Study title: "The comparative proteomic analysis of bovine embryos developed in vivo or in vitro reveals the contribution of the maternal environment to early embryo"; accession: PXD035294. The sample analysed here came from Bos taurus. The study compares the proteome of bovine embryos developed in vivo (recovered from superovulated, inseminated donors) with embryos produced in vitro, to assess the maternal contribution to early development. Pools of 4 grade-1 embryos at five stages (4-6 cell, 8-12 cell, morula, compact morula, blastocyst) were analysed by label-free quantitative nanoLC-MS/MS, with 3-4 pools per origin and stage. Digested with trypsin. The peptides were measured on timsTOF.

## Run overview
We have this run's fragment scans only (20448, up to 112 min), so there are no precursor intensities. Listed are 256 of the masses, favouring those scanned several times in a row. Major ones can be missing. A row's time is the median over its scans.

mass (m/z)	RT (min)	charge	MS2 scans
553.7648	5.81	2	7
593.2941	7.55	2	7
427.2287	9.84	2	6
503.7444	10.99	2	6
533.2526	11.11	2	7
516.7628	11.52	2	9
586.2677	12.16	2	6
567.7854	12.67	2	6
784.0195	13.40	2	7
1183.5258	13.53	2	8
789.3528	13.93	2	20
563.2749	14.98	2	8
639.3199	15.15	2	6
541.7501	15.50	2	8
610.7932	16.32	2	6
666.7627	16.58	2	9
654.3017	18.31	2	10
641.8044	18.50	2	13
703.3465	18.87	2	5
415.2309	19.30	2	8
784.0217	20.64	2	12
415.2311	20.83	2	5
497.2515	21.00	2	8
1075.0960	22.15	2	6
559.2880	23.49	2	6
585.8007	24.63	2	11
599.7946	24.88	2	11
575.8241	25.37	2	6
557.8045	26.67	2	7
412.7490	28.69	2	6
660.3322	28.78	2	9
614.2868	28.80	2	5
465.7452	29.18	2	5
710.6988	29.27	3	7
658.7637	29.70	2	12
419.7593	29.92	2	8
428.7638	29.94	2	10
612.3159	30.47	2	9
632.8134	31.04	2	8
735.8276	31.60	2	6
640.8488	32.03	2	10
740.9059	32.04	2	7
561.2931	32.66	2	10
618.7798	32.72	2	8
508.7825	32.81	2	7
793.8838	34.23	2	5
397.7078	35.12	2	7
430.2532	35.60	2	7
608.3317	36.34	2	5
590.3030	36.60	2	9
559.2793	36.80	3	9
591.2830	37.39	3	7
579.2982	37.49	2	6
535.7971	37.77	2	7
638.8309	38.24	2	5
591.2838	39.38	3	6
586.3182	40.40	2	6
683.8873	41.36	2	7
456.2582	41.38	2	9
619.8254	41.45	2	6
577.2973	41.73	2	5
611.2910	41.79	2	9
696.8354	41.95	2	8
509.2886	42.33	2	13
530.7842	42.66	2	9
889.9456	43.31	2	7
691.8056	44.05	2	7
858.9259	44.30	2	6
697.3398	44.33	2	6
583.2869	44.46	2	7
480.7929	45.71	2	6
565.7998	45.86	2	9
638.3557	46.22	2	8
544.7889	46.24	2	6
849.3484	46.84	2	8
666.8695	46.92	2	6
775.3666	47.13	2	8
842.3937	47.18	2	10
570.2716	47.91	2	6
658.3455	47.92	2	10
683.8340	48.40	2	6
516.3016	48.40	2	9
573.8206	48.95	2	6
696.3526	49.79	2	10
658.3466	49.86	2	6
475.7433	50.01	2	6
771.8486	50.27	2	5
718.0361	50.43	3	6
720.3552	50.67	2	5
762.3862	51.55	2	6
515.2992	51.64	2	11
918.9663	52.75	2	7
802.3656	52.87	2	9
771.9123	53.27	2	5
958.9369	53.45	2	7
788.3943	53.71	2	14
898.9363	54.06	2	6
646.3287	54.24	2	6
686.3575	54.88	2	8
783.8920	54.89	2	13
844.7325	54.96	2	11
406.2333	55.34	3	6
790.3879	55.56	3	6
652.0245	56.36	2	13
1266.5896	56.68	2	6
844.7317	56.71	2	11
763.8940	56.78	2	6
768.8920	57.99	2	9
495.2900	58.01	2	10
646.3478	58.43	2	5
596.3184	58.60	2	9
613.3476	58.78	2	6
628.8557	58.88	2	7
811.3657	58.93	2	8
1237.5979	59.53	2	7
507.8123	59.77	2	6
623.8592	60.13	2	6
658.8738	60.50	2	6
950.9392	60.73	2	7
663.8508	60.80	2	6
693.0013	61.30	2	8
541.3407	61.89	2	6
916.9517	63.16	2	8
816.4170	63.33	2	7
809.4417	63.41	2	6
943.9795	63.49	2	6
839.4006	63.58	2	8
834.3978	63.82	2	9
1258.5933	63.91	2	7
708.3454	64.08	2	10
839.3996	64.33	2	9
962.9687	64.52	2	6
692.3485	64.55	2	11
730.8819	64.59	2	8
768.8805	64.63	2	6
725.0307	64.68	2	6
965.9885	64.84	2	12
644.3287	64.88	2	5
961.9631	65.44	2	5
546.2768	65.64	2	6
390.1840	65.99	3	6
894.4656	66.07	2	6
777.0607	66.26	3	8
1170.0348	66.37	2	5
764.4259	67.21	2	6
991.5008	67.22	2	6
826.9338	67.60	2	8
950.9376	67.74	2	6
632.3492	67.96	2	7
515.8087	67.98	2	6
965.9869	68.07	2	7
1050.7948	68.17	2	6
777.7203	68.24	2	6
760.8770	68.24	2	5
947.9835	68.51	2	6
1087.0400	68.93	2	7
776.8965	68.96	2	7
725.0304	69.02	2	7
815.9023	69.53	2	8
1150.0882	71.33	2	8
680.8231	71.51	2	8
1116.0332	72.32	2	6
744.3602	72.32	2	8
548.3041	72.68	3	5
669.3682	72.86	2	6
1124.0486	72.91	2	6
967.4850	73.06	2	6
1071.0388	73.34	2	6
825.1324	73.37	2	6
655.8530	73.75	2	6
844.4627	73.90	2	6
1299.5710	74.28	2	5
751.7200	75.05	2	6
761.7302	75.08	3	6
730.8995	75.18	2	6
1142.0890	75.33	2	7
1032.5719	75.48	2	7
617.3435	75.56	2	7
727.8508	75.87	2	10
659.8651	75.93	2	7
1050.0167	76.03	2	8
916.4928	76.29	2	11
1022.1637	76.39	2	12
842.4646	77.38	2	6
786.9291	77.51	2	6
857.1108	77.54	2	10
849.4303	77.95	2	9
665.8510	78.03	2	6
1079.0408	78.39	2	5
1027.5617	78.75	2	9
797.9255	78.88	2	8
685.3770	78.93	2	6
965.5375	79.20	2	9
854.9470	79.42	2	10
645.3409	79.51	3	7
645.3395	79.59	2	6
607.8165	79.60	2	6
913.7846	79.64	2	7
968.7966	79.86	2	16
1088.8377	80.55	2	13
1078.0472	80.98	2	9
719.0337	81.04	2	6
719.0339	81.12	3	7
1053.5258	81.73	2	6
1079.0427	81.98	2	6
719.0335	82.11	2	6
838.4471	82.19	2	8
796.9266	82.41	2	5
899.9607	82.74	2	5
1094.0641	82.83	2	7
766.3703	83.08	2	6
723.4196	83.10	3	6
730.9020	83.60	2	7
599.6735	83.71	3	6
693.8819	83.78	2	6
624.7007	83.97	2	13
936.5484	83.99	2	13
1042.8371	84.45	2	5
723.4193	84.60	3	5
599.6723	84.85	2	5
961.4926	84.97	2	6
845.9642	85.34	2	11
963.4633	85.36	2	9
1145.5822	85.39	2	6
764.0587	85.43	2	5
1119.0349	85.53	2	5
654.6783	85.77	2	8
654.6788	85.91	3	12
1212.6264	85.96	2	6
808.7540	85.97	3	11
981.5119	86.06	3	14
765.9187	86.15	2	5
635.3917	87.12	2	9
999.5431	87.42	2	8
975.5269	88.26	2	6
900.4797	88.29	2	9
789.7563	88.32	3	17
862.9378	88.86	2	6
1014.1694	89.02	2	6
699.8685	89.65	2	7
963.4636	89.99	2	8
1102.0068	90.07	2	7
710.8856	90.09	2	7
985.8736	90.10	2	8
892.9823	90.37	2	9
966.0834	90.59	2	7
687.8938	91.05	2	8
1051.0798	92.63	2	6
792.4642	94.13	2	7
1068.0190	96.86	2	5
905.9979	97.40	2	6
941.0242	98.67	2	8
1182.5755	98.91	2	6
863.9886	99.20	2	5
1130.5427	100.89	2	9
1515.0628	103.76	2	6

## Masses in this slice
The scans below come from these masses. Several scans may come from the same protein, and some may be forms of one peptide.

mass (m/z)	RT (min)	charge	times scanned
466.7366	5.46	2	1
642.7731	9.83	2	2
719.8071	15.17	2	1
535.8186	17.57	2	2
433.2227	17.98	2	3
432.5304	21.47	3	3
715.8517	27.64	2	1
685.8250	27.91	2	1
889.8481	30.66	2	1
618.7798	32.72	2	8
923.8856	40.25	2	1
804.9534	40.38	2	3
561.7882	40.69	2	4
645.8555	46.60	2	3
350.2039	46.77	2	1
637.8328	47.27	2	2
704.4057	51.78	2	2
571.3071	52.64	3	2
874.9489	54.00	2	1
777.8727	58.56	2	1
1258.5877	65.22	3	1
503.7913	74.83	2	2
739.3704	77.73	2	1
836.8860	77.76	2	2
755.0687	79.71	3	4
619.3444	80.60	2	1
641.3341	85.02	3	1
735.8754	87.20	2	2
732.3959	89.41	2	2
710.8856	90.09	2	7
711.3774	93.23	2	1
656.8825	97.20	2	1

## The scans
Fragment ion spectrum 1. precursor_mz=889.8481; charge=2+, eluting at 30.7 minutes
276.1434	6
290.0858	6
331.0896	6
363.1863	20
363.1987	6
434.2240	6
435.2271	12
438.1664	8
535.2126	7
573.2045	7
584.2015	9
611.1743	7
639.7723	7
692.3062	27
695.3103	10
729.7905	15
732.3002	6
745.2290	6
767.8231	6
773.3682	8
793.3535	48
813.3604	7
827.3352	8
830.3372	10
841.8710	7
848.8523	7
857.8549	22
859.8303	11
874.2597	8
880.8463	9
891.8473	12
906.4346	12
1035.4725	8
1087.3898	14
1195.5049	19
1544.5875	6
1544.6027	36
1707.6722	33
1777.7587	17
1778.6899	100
Leading candidate: AYSDM[Oxidation]C[Carbamidomethyl]ELTEEASEK
Confidence: probable, 90%
Protein: Regulator of microtubule dynamics protein 3 (RMDN3, Q1JQC5)
Annotated peaks:
  363.1863 y3+
  434.2240 y4+
  584.2015 b5+
  692.3062 y6+
  793.3535 y7+
  857.8549 parent-CH4SO++
  880.8463 parent-H2O++
  906.4346 y8+
  1035.4725 y9+
  1087.3898 b9+
  1195.5049 y10+
  1544.6027 y13+
  1707.6722 y14+
  1778.6899 parent+

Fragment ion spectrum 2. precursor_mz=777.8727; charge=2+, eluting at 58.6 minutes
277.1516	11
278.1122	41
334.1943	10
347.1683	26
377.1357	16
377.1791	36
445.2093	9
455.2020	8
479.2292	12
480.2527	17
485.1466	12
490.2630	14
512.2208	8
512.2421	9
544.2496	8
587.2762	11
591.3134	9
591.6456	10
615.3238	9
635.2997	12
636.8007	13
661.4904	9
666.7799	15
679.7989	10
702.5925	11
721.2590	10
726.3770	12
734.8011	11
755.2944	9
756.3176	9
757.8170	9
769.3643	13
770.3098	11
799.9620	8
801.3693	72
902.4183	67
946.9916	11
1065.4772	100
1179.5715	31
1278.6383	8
Leading candidate: YNVIYTPDIEDGR
Confidence: confident, 99%
Protein: PIWIL3 (PIWIL3, E1B838)
Annotated peaks:
  277.1516 internal IY
  278.1122 b2+
  347.1683 y3+
  377.1791 b3+
  490.2630 b4+
  769.3643 parent-NH3++
  801.3693 y7+
  902.4183 y8+
  1065.4772 y9+

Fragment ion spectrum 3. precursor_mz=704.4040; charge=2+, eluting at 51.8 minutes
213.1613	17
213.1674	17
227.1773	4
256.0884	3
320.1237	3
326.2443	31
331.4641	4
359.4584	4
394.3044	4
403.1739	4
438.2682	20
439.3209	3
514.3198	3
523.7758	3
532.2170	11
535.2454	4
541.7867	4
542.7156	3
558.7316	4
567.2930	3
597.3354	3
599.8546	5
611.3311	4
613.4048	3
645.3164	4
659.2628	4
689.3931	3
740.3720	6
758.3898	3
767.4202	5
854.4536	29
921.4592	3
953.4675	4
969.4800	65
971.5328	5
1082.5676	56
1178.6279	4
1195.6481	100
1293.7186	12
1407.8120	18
Leading candidate: IVLLDSSLEYKK
Confidence: confident, 99%
Protein: T-complex protein 1 subunit gamma (CCT3, Q3T0K2)
Annotated peaks:
  213.1613 b2+
  326.2443 b3+
  438.2682 y3+
  439.3209 b4+
  541.7867 y9++
  767.4202 y6+
  854.4536 y7+
  969.4800 y8+
  1082.5676 y9+
  1178.6279 y10-NH3+
  1195.6481 y10+

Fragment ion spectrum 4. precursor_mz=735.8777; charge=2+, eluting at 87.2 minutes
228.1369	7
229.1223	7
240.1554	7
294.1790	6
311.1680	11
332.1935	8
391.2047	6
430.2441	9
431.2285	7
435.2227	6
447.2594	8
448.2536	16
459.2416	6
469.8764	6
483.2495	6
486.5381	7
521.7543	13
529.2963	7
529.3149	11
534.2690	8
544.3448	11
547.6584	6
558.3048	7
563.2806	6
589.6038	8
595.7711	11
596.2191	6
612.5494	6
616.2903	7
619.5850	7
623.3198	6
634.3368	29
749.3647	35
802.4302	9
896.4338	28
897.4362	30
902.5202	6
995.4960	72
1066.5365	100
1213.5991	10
Leading candidate: GSIFAVFDSIESAK
Confidence: probable, 90%
Protein: Lupus La protein homolog (SSB, P10881)
Annotated peaks:
  332.1935 internal IFA
  529.2963 y5-H2O+
  634.3368 y6+
  749.3647 y7+
  896.4338 y8+
  897.4362 y8+ isotope
  995.4960 y9+
  1066.5365 y10+
  1213.5991 y11+

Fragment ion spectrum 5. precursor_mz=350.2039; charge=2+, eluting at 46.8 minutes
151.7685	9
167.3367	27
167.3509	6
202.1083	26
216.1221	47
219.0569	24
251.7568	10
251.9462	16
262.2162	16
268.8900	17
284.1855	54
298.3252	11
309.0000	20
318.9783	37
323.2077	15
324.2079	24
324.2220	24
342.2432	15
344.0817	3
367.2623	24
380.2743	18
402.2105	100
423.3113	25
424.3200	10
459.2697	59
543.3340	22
Leading candidate: LIPGGDK
Confidence: possible, 60%
Runners-up: something else, possible, 40%
Protein: HECT-type E3 ubiquitin transferase (HERC3, A2VDP7), if the peptide is right
Annotated peaks:
  324.2220 b3+

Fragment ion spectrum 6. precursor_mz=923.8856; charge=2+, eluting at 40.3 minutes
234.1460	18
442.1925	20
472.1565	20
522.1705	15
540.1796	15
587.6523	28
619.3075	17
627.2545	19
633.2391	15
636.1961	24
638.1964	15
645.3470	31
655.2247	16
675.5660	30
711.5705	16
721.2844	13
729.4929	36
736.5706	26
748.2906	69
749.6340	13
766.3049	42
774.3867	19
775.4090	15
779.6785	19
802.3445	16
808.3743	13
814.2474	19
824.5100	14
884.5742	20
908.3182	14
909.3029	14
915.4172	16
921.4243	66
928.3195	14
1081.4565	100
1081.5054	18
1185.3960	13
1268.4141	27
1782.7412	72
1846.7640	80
Leading candidate: EDFM[Oxidation]NIC[Carbamidomethyl]M[Oxidation]EPNTVSK
Confidence: probable, 90%
Protein: Acylglycerol kinase, mitochondrial (AGK, A6QR07)
Annotated peaks:
  234.1460 y2+
  442.1925 internal EPNT
  636.1961 b5-NH3+
  645.3470 y6+
  748.2906 b6-H2O+
  766.3049 b6+
  774.3867 y7+
  908.3182 b7-H2O+
  909.3029 b7-NH3+
  921.4243 y8+
  1081.4565 y9+
  1185.3960 b9-NH3+

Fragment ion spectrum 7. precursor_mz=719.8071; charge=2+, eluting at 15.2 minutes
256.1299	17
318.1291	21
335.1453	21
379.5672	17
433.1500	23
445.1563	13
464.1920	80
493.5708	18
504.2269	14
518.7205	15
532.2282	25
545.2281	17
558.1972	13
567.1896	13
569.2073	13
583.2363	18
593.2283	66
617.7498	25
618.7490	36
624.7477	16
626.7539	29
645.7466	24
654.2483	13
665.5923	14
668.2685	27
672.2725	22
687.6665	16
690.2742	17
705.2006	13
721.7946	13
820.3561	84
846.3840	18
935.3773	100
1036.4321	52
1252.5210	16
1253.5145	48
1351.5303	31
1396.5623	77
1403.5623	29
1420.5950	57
Leading candidate: SVSETDVQEEC[Carbamidomethyl]R
Confidence: confident, 99%
Protein: Nuclear autoantigenic sperm protein (NASP, Q2T9P4)
Annotated peaks:
  256.1299 b3-H2O+
  318.1291 y2-NH3+
  335.1453 y2+
  464.1920 y3+
  504.2269 b5+
  518.7205 y8++
  583.2363 y9++
  593.2283 y4+
  617.7498 y10-H2O++
  626.7539 y10++
  820.3561 y6+
  846.3840 b8+
  935.3773 y7+
  1036.4321 y8+
  1252.5210 y10+

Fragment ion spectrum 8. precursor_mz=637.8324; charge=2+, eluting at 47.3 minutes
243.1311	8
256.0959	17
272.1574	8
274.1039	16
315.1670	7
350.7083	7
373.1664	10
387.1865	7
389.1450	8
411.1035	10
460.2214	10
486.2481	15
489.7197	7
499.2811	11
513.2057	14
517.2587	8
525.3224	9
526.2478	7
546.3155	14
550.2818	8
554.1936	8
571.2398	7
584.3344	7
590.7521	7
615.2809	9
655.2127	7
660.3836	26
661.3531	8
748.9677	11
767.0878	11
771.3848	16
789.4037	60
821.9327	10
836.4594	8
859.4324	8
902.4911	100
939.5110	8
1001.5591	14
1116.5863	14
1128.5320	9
Leading candidate: ASDVLENLTQGK
Confidence: confident, 99%
Protein: Trafficking protein particle complex subunit 11 (TRAPPC11, A6QLC7)
Annotated peaks:
  243.1311 internal LE
  256.0959 b3-H2O+
  274.1039 b3+
  315.1670 y3-NH3+
  373.1664 b4+
  486.2481 b5+
  546.3155 y5+
  550.2818 y10-NH3++
  771.3848 y7-H2O+
  789.4037 y7+
  902.4911 y8+
  1001.5591 y9+
  1116.5863 y10+
  1128.5320 b11+

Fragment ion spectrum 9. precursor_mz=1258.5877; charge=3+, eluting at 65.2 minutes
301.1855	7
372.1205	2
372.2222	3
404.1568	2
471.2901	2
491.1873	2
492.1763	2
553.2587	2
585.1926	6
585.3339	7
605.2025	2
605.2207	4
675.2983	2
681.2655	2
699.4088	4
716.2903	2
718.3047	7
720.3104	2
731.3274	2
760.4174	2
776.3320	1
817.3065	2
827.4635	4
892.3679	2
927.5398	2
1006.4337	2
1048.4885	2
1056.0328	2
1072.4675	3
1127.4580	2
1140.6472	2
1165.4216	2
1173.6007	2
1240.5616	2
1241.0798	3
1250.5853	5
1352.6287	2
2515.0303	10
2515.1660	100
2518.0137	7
Leading candidate: unassigned
Several fragments fit a peptide of similar m/z: EEMSQLTGQNSGDVNVEINVAPGK/2 at m/z 1258.59, with y3+ 301.1855, y4+ 372.2222, y5+ 471.2901, y6+ 585.3339, b5+ 605.2207, b6+ 718.3047, y8+ 827.4635

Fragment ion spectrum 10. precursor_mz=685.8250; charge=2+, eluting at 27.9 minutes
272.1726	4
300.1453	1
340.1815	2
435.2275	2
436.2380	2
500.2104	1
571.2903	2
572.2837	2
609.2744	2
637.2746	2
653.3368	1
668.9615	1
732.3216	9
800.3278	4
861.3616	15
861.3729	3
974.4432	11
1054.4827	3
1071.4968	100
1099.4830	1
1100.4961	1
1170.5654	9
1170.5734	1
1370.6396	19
Leading candidate: AEVPIEC[Carbamidomethyl]HYPR
Confidence: confident, 99%
Protein: Zona pellucida sperm-binding protein 3 (ZP3, P48830)
Annotated peaks:
  272.1726 y2+
  340.1815 internal PIE
  435.2275 y3+
  500.2104 internal PIEC[Carbamidomethyl]
  572.2837 y4+
  637.2746 internal PIEC[Carbamidomethyl]H
  732.3216 y5+
  861.3616 y6+
  974.4432 y7+
  1054.4827 y8-NH3+
  1071.4968 y8+
  1099.4830 b9+
  1100.4961 b9+ isotope
  1170.5734 y9+
  1370.6396 parent+

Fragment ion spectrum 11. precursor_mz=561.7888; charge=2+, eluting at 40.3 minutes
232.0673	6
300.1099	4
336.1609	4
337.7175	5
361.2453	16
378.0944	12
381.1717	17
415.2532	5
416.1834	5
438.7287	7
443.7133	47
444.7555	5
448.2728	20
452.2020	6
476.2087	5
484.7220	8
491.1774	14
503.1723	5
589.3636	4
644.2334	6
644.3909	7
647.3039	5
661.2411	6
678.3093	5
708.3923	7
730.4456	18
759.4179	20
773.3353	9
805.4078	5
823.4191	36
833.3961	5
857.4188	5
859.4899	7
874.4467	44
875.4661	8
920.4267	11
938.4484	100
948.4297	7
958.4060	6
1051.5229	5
Leading candidate: ALDDM[Oxidation]ISTLK
Confidence: confident, 99%
Protein: T-complex protein 1 subunit gamma (CCT3, Q3T0K2)
Annotated peaks:
  361.2453 y3+
  378.0944 internal DDM[Oxidation]
  415.2532 internal ISTL
  448.2728 y4+
  491.1774 internal LDDM[Oxidation]
  644.3909 y6-CH4SO+
  708.3923 y6+
  759.4179 y7-CH4SO+
  805.4078 y7-H2O+
  823.4191 y7+
  874.4467 y8-CH4SO+
  920.4267 y8-H2O+
  938.4484 y8+
  1051.5229 y9+

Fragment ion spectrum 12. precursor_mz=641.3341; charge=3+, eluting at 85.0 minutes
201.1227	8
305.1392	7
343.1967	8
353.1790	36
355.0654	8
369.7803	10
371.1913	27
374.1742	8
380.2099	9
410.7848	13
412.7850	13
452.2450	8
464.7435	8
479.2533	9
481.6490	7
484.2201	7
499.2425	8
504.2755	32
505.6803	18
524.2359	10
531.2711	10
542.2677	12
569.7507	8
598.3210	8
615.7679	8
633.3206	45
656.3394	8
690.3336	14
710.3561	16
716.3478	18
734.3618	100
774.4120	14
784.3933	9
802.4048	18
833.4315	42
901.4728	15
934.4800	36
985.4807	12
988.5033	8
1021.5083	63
Leading candidate: ELQVQGFVSTVTELSER
Confidence: confident, 99%
Protein: Protein-arginine deiminase (PADI6, A0AAA9TGP5)
Annotated peaks:
  201.1227 internal TV
  343.1967 a3+
  353.1790 b3-H2O+
  371.1913 b3+
  452.2450 b4-H2O+
  504.2755 y4+
  598.3210 b5+
  633.3206 y5+
  716.3478 y6-H2O+
  734.3618 y6+
  774.4120 a7+
  784.3933 b7-H2O+
  802.4048 b7+
  833.4315 y7+
  901.4728 b8+
  934.4800 y8+
  988.5033 b9+
  1021.5083 y9+

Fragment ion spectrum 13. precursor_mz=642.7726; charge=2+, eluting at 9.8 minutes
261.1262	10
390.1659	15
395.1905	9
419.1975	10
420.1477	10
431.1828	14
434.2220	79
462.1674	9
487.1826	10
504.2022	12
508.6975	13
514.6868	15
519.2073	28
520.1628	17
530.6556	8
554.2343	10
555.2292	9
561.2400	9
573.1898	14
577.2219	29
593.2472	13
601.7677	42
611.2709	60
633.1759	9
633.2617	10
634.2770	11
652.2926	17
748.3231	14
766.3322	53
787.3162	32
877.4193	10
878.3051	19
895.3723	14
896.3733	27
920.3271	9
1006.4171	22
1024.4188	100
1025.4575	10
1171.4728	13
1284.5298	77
Leading candidate: LM[Oxidation]EENW[Dioxidation]SAEK
Confidence: probable, 90%
Protein: Zona pellucida sperm-binding protein 3 (ZP3, P48830)
Annotated peaks:
  261.1262 b2+
  390.1659 b3+
  420.1477 internal NW[Dioxidation]S
  434.2220 y4+
  504.2022 y8-NH3++
  519.2073 b4+
  577.2219 y9-H2O++
  633.2617 b5+
  634.2770 y5-H2O+
  652.2926 y5+
  748.3231 y6-H2O+
  766.3322 y6+
  895.3723 y7+
  920.3271 b7-H2O+
  1006.4171 y8-H2O+
  1024.4188 y8+
  1171.4728 y9+
  1284.5298 parent+

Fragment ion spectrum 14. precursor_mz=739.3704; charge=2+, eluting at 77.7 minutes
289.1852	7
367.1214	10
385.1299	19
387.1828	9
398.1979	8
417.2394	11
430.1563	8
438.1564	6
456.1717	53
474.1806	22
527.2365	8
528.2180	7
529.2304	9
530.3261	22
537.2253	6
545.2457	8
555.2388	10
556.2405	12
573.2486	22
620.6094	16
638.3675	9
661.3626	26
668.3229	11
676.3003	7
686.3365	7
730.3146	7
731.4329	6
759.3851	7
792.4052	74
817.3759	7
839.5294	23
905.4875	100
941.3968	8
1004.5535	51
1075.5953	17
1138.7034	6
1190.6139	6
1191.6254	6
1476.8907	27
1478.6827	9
Leading candidate: EGTDAVIMMLQAAK
Confidence: confident, 99%
Protein: Isoleucine--tRNA ligase, mitochondrial (IARS2, G3MWG4)
Annotated peaks:
  289.1852 y3+
  385.1299 b4-H2O+
  387.1828 internal TDAV
  417.2394 y4+
  456.1717 b5-H2O+
  474.1806 b5+
  530.3261 y5+
  555.2388 b6-H2O+
  573.2486 b6+
  661.3626 y6+
  668.3229 b7-H2O+
  686.3365 b7+
  792.4052 y7+
  817.3759 b8+
  905.4875 y8+
  1004.5535 y9+
  1075.5953 y10+
  1190.6139 y11+
  1191.6254 y11+ isotope

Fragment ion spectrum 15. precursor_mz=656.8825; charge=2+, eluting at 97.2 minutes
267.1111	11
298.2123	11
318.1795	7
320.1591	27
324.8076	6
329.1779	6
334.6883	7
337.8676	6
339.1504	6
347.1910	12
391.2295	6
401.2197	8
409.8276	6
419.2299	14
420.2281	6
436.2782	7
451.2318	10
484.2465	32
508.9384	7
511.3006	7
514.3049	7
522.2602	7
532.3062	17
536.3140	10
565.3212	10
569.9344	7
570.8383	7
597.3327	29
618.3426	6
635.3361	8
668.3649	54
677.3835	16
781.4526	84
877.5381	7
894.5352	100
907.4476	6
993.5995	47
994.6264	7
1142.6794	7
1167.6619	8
Leading candidate: TAFVLIALHEAK
Confidence: confident, 99%
Protein: Complement C3 (C3, Q2UVX4)
Annotated peaks:
  298.2123 internal LIA
  318.1795 internal AFV
  320.1591 b3+
  329.1779 y3-H2O+
  334.6883 y6++
  347.1910 y3+
  391.2295 y7++
  401.2197 b4-H2O+
  419.2299 b4+
  484.2465 y4+
  514.3049 b5-H2O+
  532.3062 b5+
  570.8383 y10++
  597.3327 y5+
  668.3649 y6+
  781.4526 y7+
  894.5352 y8+
  993.5995 y9+

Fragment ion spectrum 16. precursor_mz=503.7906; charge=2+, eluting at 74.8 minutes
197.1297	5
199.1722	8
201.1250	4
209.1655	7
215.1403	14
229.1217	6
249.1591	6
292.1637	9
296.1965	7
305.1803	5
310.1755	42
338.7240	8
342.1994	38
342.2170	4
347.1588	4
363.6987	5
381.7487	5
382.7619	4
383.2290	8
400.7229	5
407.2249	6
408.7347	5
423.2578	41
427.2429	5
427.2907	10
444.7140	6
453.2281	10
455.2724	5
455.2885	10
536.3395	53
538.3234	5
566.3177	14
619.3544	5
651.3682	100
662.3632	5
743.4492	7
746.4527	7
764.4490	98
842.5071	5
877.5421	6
Leading candidate: ELLDLLYK
Confidence: confident, 99%
Protein: Adenosine deaminase (ADA, P56658)
Annotated peaks:
  215.1403 a2+
  292.1637 y2-H2O+
  310.1755 y2+
  342.1994 internal LLD
  423.2578 y3+
  453.2281 b4-H2O+
  536.3395 y4+
  566.3177 b5-H2O+
  651.3682 y5+
  746.4527 y6-H2O+
  764.4490 y6+
  877.5421 y7+

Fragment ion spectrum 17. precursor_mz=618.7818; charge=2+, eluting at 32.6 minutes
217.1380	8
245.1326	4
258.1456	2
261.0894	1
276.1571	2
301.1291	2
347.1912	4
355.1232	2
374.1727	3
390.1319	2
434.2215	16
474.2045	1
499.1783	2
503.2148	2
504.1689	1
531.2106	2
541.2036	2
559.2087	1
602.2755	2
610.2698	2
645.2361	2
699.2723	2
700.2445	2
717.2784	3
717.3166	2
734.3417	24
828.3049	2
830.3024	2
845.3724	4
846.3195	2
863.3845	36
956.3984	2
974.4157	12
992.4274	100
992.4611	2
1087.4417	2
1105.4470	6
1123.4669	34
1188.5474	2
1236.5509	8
Leading candidate: LMEENWSAEK
Confidence: confident, 99%
Protein: Zona pellucida sperm-binding protein 3 (ZP3, P48830)
Annotated peaks:
  217.1380 a2+
  245.1326 b2+
  258.1456 y2-H2O+
  261.0894 internal ME
  276.1571 y2+
  301.1291 internal NW
  347.1912 y3+
  374.1727 b3+
  390.1319 internal MEE
  434.2215 y4+
  503.2148 b4+
  559.2087 internal EENW
  610.2698 parent-NH3++
  717.3166 y6-NH3+
  734.3417 y6+
  845.3724 y7-H2O+
  863.3845 y7+
  974.4157 y8-H2O+
  992.4274 y8+
  1105.4470 y9-H2O+
  1123.4669 y9+
  1236.5509 parent+

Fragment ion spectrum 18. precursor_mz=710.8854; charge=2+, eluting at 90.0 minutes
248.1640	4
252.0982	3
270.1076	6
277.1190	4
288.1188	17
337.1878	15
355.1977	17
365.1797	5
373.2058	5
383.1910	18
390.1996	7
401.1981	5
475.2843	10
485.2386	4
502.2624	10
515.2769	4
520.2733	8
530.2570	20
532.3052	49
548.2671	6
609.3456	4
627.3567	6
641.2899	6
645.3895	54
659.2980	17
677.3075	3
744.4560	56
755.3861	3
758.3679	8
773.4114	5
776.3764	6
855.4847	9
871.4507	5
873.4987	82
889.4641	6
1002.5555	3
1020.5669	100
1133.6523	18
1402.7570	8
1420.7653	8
Leading candidate: EGTLFEVLGNLTK
Confidence: confident, 99%
Protein: KH domain containing 3 like, subcortical maternal complex member (KHDC3L, E1BPE9)
Annotated peaks:
  270.1076 b3-H2O+
  277.1190 internal FE
  288.1188 b3+
  373.2058 a4+
  383.1910 b4-H2O+
  390.1996 internal LFE
  401.1981 b4+
  475.2843 y4+
  515.2769 y5-NH3+
  520.2733 a5+
  530.2570 b5-H2O+
  532.3052 y5+
  548.2671 b5+
  609.3456 y11-NH3++
  645.3895 y6+
  659.2980 b6-H2O+
  677.3075 b6+
  744.4560 y7+
  758.3679 b7-H2O+
  776.3764 b7+
  855.4847 y8-H2O+
  871.4507 b8-H2O+
  873.4987 y8+
  889.4641 b8+
  1002.5555 y9-H2O+
  1020.5669 y9+
  1133.6523 y10+
  1420.7653 parent+

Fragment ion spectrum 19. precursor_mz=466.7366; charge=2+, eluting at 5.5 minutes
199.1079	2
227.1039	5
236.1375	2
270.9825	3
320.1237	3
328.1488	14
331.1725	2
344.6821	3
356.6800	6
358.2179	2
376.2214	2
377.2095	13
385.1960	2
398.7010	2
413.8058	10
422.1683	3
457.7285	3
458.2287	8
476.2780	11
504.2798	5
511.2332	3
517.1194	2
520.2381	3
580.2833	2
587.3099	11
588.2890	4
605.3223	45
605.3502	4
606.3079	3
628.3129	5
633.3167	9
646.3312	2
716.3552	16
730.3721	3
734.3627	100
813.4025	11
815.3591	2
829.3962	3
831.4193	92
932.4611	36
Leading candidate: TPEEVTRT
Confidence: confident, 99%
Protein: Arginase-1 (ARG1, Q2KJ64)
Annotated peaks:
  199.1079 b2+
  328.1488 b3+
  377.2095 y3+
  398.7010 b7-NH3++
  457.7285 parent-H2O++
  458.2287 parent-NH3++
  476.2780 y4+
  587.3099 y5-H2O+
  588.2890 y5-NH3+
  605.3223 y5+
  716.3552 y6-H2O+
  734.3627 y6+
  813.4025 b7+
  831.4193 y7+
  932.4611 parent+

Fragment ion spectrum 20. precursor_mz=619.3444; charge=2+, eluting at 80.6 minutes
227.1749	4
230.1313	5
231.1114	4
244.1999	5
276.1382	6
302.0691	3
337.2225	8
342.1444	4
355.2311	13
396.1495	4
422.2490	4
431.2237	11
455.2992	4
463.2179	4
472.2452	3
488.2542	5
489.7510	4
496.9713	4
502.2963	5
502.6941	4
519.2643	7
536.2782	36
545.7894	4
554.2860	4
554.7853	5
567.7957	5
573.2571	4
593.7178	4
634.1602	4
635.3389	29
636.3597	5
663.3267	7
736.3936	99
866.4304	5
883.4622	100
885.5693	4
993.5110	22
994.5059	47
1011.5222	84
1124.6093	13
Leading candidate: ILQFTVDVFR
Confidence: probable, 90%
Protein: Zona pellucida sperm-binding protein 3 (ZP3, P48830)
Annotated peaks:
  227.1749 b2+
  337.2225 b3-H2O+
  355.2311 b3+
  463.2179 internal FTVD
  502.2963 b4+
  519.2643 y4-NH3+
  536.2782 y4+
  554.2860 y9-NH3++
  554.7853 y9-NH3++ isotope
  635.3389 y5+
  736.3936 y6+
  866.4304 y7-NH3+
  883.4622 y7+
  993.5110 y8-H2O+
  994.5059 y8-NH3+
  1011.5222 y8+
  1124.6093 y9+

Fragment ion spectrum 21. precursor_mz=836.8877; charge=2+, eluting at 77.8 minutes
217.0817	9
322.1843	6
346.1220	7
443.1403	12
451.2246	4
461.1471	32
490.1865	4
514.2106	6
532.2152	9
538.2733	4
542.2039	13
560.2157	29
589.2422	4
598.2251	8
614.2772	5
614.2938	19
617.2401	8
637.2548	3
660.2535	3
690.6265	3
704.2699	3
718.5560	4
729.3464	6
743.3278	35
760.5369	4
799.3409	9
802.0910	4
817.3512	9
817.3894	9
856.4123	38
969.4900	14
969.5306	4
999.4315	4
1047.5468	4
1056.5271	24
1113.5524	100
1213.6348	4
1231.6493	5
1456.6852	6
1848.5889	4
Leading candidate: SEEDVGSLIEYEFR
Confidence: confident, 99%
Protein: Integrin alpha-6 (ITGA6, E1BFQ6)
Annotated peaks:
  217.0817 b2+
  322.1843 y2+
  346.1220 b3+
  443.1403 b4-H2O+
  451.2246 y3+
  461.1471 b4+
  542.2039 b5-H2O+
  560.2157 b5+
  589.2422 a6+
  614.2938 y4+
  617.2401 b6+
  704.2699 b7+
  743.3278 y5+
  799.3409 b8-H2O+
  817.3512 b8+
  856.4123 y6+
  969.4900 y7+
  1056.5271 y8+
  1113.5524 y9+
  1456.6852 y12+

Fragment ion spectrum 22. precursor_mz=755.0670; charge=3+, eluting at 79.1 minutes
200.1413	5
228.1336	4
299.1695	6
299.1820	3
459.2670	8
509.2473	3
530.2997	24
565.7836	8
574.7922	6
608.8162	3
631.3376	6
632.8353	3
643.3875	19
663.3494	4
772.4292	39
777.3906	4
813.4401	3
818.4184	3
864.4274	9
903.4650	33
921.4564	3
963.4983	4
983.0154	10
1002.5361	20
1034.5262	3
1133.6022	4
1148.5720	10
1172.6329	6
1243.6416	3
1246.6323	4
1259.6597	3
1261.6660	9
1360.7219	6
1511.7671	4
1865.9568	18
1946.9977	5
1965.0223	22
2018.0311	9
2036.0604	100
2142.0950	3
Leading candidate: NIAVNQLHNSGIVMEIANGLR
Confidence: confident, 99%
Protein: Zona pellucida sperm-binding protein 2 (ZP2, Q9BH10)
Annotated peaks:
  200.1413 a2+
  228.1336 b2+
  299.1695 b3+
  459.2670 y4+
  530.2997 y5+
  565.7836 b11-H2O++
  574.7922 b11++
  631.3376 b12++
  643.3875 y6+
  772.4292 y7+
  903.4650 y8+
  983.0154 y18++
  1002.5361 y9+
  1148.5720 b11+
  1172.6329 y11+
  1243.6416 b12-H2O+
  1259.6597 y12+
  1261.6660 b12+
  1360.7219 b13+
  1865.9568 y17+
  1946.9977 y18-H2O+
  1965.0223 y18+
  2018.0311 y19-H2O+
  2036.0604 y19+

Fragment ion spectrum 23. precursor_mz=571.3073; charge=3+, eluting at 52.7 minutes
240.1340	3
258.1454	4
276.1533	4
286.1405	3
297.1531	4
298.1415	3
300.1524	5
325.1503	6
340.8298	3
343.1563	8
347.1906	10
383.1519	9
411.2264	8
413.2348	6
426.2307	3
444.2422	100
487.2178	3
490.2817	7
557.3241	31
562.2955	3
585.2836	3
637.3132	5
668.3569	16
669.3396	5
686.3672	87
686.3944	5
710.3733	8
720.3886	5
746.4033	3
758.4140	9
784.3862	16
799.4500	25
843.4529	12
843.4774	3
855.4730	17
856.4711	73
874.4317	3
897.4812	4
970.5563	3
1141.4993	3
Leading candidate: unassigned

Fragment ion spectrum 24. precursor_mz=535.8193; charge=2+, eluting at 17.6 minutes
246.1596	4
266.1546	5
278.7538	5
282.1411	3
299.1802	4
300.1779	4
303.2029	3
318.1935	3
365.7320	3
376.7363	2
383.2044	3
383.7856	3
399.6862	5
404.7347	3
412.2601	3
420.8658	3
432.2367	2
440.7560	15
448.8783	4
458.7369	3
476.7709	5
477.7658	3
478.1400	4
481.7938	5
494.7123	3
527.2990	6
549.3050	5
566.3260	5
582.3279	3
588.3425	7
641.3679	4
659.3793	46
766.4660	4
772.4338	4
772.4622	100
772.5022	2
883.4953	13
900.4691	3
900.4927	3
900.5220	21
Leading candidate: RAALAARWR
Confidence: likely, 70%
Runners-up: something else, unlikely, 30%
Protein: Autophagy-related protein 9 (ATG9B, F1MQ92), if the peptide is right
Annotated peaks:
  299.1802 b3+
  412.2601 b4+
  527.2990 parent-NH3++
  588.3425 y4+
  659.3793 y5+
  772.4622 y6+

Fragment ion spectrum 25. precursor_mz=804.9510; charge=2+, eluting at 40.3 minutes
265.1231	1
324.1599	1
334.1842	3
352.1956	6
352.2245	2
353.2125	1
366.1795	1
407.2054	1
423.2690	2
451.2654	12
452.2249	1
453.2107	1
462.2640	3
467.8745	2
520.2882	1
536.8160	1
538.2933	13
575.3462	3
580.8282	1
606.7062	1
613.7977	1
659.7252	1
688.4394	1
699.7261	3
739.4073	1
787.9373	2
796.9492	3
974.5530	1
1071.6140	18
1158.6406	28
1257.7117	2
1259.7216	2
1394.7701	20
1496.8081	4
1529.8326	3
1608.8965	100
Leading candidate: LTHVSPGQTIILSSR
Confidence: confident, 99%
Protein: Zona pellucida sperm-binding protein 2 (ZP2, Q9BH10)
Annotated peaks:
  334.1842 b3-H2O+
  352.1956 b3+
  423.2690 a4+
  451.2654 b4+
  462.2640 y4+
  520.2882 b5-H2O+
  538.2933 b5+
  575.3462 y5+
  688.4394 y6+
  739.4073 y14-H2O++
  974.5530 y9+
  1071.6140 y10+
  1158.6406 y11+
  1257.7117 y12+
  1394.7701 y13+
  1608.8965 parent+

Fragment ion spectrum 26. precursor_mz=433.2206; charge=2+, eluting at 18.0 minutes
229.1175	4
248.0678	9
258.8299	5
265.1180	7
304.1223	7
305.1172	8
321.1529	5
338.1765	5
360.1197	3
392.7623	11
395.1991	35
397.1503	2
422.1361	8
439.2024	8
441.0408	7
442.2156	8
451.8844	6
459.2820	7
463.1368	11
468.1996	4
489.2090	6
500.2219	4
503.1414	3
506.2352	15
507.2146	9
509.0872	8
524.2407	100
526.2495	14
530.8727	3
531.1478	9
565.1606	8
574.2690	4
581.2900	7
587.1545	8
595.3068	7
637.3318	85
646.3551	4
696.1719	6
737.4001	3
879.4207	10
Leading candidate: EVIEGYR
Confidence: confident, 98%
Protein: Glutamate dehydrogenase 1, mitochondrial (GLUD1, P00366)
Annotated peaks:
  229.1175 b2+
  321.1529 y2-NH3+
  338.1765 y2+
  395.1991 y3+
  506.2352 y4-H2O+
  507.2146 y4-NH3+
  524.2407 y4+
  637.3318 y5+

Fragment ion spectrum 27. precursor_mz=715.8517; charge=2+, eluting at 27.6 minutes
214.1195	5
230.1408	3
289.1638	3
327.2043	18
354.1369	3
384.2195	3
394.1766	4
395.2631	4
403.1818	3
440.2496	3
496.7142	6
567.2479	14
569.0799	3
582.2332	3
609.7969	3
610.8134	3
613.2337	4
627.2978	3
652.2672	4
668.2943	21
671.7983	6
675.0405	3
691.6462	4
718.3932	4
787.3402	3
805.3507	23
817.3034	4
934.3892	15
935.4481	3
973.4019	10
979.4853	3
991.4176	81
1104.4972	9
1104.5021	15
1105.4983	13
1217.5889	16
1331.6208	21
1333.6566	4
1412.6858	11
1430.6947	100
Leading candidate: VNLIGEHTDYNR
Confidence: confident, 99%
Protein: Galactokinase (GALK1, A6H768)
Annotated peaks:
  214.1195 b2+
  289.1638 y2+
  327.2043 b3+
  354.1369 internal HTD
  394.1766 y6-H2O++
  403.1818 y6++
  567.2479 y4+
  668.2943 y5+
  787.3402 y6-H2O+
  805.3507 y6+
  934.3892 y7+
  973.4019 y8-H2O+
  979.4853 b9+
  991.4176 y8+
  1104.5021 y9+
  1105.4983 y9+ isotope
  1217.5889 y10+
  1331.6208 y11+
  1430.6947 parent+

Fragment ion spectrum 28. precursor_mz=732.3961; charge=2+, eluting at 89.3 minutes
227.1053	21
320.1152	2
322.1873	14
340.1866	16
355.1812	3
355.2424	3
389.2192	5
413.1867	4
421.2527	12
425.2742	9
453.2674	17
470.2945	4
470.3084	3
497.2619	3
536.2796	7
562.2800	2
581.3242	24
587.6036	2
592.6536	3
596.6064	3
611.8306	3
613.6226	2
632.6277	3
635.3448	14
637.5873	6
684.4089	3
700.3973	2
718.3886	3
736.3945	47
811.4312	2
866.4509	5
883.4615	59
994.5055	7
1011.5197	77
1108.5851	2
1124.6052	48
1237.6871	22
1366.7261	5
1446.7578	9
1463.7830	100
Against scan 20, the neutral mass is about 226.10 Da heavier. Shared peaks include that scan's y4+, y5+, y6+, y7+, y8+ and y9+. Moved by the same mass: scan 20's b2+ to 453.2674 (b4+ here), b3+ to 581.3242 (b5+ here).
Leading candidate: PEILQFTVDVFR
Confidence: confident, 99%
Protein: Zona pellucida sperm-binding protein 3 (ZP3, P48830)
Annotated peaks:
  322.1873 y2+
  340.1866 b3+
  389.2192 internal LQF
  421.2527 y3+
  425.2742 a4+
  453.2674 b4+
  497.2619 y8-H2O++
  536.2796 y4+
  581.3242 b5+
  635.3448 y5+
  718.3886 y6-H2O+
  736.3945 y6+
  811.4312 b7-H2O+
  883.4615 y7+
  1011.5197 y8+
  1124.6052 y9+
  1237.6871 y10+
  1366.7261 y11+
  1463.7830 parent+

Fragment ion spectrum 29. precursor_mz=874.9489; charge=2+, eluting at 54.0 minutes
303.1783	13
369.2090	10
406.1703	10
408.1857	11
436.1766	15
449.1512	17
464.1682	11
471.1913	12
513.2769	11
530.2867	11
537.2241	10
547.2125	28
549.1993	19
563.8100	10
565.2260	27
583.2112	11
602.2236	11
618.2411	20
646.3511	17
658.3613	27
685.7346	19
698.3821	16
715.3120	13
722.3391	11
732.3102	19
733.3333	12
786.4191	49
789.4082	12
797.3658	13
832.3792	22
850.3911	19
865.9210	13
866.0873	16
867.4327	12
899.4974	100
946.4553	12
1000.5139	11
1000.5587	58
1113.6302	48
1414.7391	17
Leading candidate: GNYETALTLQQNLQR
Confidence: confident, 99%
Protein: PIWIL3 (PIWIL3, E1B838)
Annotated peaks:
  303.1783 y2+
  513.2769 y4-NH3+
  547.2125 b5-H2O+
  565.2260 b5+
  618.2411 b6-H2O+
  658.3613 y5+
  732.3102 b7-NH3+
  786.4191 y6+
  789.4082 y13++
  832.3792 b8-H2O+
  850.3911 b8+
  899.4974 y7+
  946.4553 b9-NH3+
  1000.5587 y8+
  1113.6302 y9+
  1414.7391 y12+

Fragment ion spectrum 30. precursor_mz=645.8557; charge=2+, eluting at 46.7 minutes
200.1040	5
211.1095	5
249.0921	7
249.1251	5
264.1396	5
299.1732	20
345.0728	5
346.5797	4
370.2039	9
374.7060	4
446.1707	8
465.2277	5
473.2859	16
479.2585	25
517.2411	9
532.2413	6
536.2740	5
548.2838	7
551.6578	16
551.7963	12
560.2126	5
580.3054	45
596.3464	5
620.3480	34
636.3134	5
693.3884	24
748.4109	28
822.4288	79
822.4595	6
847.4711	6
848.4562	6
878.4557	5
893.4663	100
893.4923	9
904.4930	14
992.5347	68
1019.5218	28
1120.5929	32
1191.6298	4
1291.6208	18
Leading candidate: VAQVAEITFGQK
Confidence: confident, 99%
Protein: Erlin-2 (ERLIN2, Q1RMU4)
Annotated peaks:
  299.1732 b3+
  370.2039 internal AQVA
  479.2585 y4+
  551.7963 y10-H2O++
  580.3054 y5+
  693.3884 y6+
  822.4288 y7+
  893.4663 y8+
  992.5347 y9+
  1120.5929 y10+
  1191.6298 y11+
Likely also present: IC[Carbamidomethyl]DGVQFGAGIR/2 at m/z 646.82, with b4+ 446.1707, y6+ 620.3480, y7+ 748.4109, y8+ 847.4711, y9+ 904.4930, y10+ 1019.5218

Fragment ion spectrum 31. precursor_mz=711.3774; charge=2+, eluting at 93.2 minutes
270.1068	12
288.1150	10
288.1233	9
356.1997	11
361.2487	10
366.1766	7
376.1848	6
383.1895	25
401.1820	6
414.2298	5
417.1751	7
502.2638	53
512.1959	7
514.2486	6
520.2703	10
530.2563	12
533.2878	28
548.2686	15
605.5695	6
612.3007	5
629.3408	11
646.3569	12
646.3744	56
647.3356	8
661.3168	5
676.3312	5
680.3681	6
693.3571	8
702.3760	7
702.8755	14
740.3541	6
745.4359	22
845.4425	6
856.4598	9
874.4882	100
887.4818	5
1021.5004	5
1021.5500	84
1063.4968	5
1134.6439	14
Compared with scan 18, the neutral mass is about 0.98 Da heavier. Shared peaks include scan 18's b3+ and b5+. Moved by the same mass: scan 18's y5+ to 533.2878, y6+ to 646.3744, y7+ to 745.4359, y8+ to 874.4882, y9+ to 1021.5500.
Leading candidate: EGTLFEVLGN[Deamidated]LTK
Confidence: probable, 95%
Protein: KH domain containing 3 like, subcortical maternal complex member (KHDC3L, E1BPE9)
Annotated peaks:
  270.1068 b3-H2O+
  288.1150 b3+
  361.2487 y3+
  376.1848 internal FEV
  383.1895 b4-H2O+
  520.2703 a5+
  530.2563 b5-H2O+
  533.2878 y5+
  548.2686 b5+
  629.3408 y6-NH3+
  646.3744 y6+
  702.3760 parent-H2O++
  702.8755 parent-NH3++
  745.4359 y7+
  856.4598 y8-H2O+
  874.4882 y8+
  1021.5500 y9+
  1134.6439 y10+

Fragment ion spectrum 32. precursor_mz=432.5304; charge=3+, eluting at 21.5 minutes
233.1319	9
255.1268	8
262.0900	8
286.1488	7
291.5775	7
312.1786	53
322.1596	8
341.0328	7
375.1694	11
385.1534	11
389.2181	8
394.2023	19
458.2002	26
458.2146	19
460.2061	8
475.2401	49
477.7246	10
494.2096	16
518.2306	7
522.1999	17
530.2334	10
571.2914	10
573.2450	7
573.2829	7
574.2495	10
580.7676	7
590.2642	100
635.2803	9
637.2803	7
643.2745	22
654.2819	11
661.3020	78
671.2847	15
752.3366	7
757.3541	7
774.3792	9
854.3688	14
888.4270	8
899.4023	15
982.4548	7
Leading candidate: M[Oxidation]IM[Oxidation]NLADYHR
Confidence: confident, 99%
Protein: KH domain containing 3 like, subcortical maternal complex member (KHDC3L, E1BPE9)
Annotated peaks:
  233.1319 a2+
  312.1786 y2+
  375.1694 internal IM[Oxidation]N
  458.2002 b4-CH4SO+
  458.2146 y3-NH3+
  475.2401 y3+
  494.2096 a4+
  518.2306 y8++
  522.1999 b4+
  573.2450 y4-NH3+
  590.2642 y4+
  635.2803 b5+
  661.3020 y5+
  757.3541 y6-NH3+
  774.3792 y6+
  888.4270 y7+

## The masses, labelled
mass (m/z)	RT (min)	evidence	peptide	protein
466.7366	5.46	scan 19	TPEEVTRT	ARG1
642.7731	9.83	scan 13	LM[Oxidation]EENW[Dioxidation]SAEK	ZP3
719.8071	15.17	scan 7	SVSETDVQEEC[Carbamidomethyl]R	NASP
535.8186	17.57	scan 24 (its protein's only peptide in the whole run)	RAALAARWR (uncertain)	ATG9B, if the peptide is right (rests on one peptide)
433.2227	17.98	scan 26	EVIEGYR	GLUD1
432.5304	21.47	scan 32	M[Oxidation]IM[Oxidation]NLADYHR	KHDC3L
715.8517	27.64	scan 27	VNLIGEHTDYNR	GALK1
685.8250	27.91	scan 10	AEVPIEC[Carbamidomethyl]HYPR	ZP3
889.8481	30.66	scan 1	AYSDM[Oxidation]C[Carbamidomethyl]ELTEEASEK	RMDN3
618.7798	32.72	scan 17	LMEENWSAEK	ZP3
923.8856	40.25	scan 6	EDFM[Oxidation]NIC[Carbamidomethyl]M[Oxidation]EPNTVSK	AGK
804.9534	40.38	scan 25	LTHVSPGQTIILSSR	ZP2
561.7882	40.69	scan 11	ALDDM[Oxidation]ISTLK	CCT3
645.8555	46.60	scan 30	VAQVAEITFGQK	ERLIN2
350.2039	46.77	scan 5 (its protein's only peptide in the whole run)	LIPGGDK (uncertain)	HERC3, if the peptide is right (rests on one peptide)
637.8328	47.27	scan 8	ASDVLENLTQGK	TRAPPC11
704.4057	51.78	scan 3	IVLLDSSLEYKK	CCT3
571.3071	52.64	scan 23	no label	-
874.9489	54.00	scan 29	GNYETALTLQQNLQR	PIWIL3
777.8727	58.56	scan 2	YNVIYTPDIEDGR	PIWIL3
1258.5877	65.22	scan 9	no label	-
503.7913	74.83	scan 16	ELLDLLYK	ADA
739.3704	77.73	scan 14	EGTDAVIMMLQAAK	IARS2
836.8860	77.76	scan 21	SEEDVGSLIEYEFR	ITGA6
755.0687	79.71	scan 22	NIAVNQLHNSGIVMEIANGLR	ZP2
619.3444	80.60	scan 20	ILQFTVDVFR	ZP3
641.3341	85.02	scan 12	ELQVQGFVSTVTELSER	PADI6
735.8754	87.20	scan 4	GSIFAVFDSIESAK	SSB
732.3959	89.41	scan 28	PEILQFTVDVFR	ZP3
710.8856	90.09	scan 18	EGTLFEVLGNLTK	KHDC3L
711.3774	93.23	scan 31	EGTLFEVLGN[Deamidated]LTK	KHDC3L
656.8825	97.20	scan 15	TAFVLIALHEAK	C3

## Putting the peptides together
- Scans 2 and 29: 2 peptides of PIWIL3 (PIWIL3, E1B838). These scans cover residues 159-171 and 529-543 of its 890 residues.
- Scans 3 and 11: 2 peptides of T-complex protein 1 subunit gamma (CCT3, Q3T0K2). These scans cover residues 129-138 and 238-249 of its 545 residues.
- Scans 10, 13, 17, 20 and 28: 4 peptides of Zona pellucida sperm-binding protein 3 (ZP3, P48830). These scans cover residues 133-143, 175-184 and 257-268 of its 421 residues.
- Scans 18, 31 and 32: 2 peptides of KH domain containing 3 like, subcortical maternal complex member (KHDC3L, E1BPE9). These scans cover residues 115-127 and 200-209 of its 372 residues.
- Scans 22 and 25: 2 peptides of Zona pellucida sperm-binding protein 2 (ZP2, Q9BH10). These scans cover residues 239-253 and 288-308 of its 713 residues.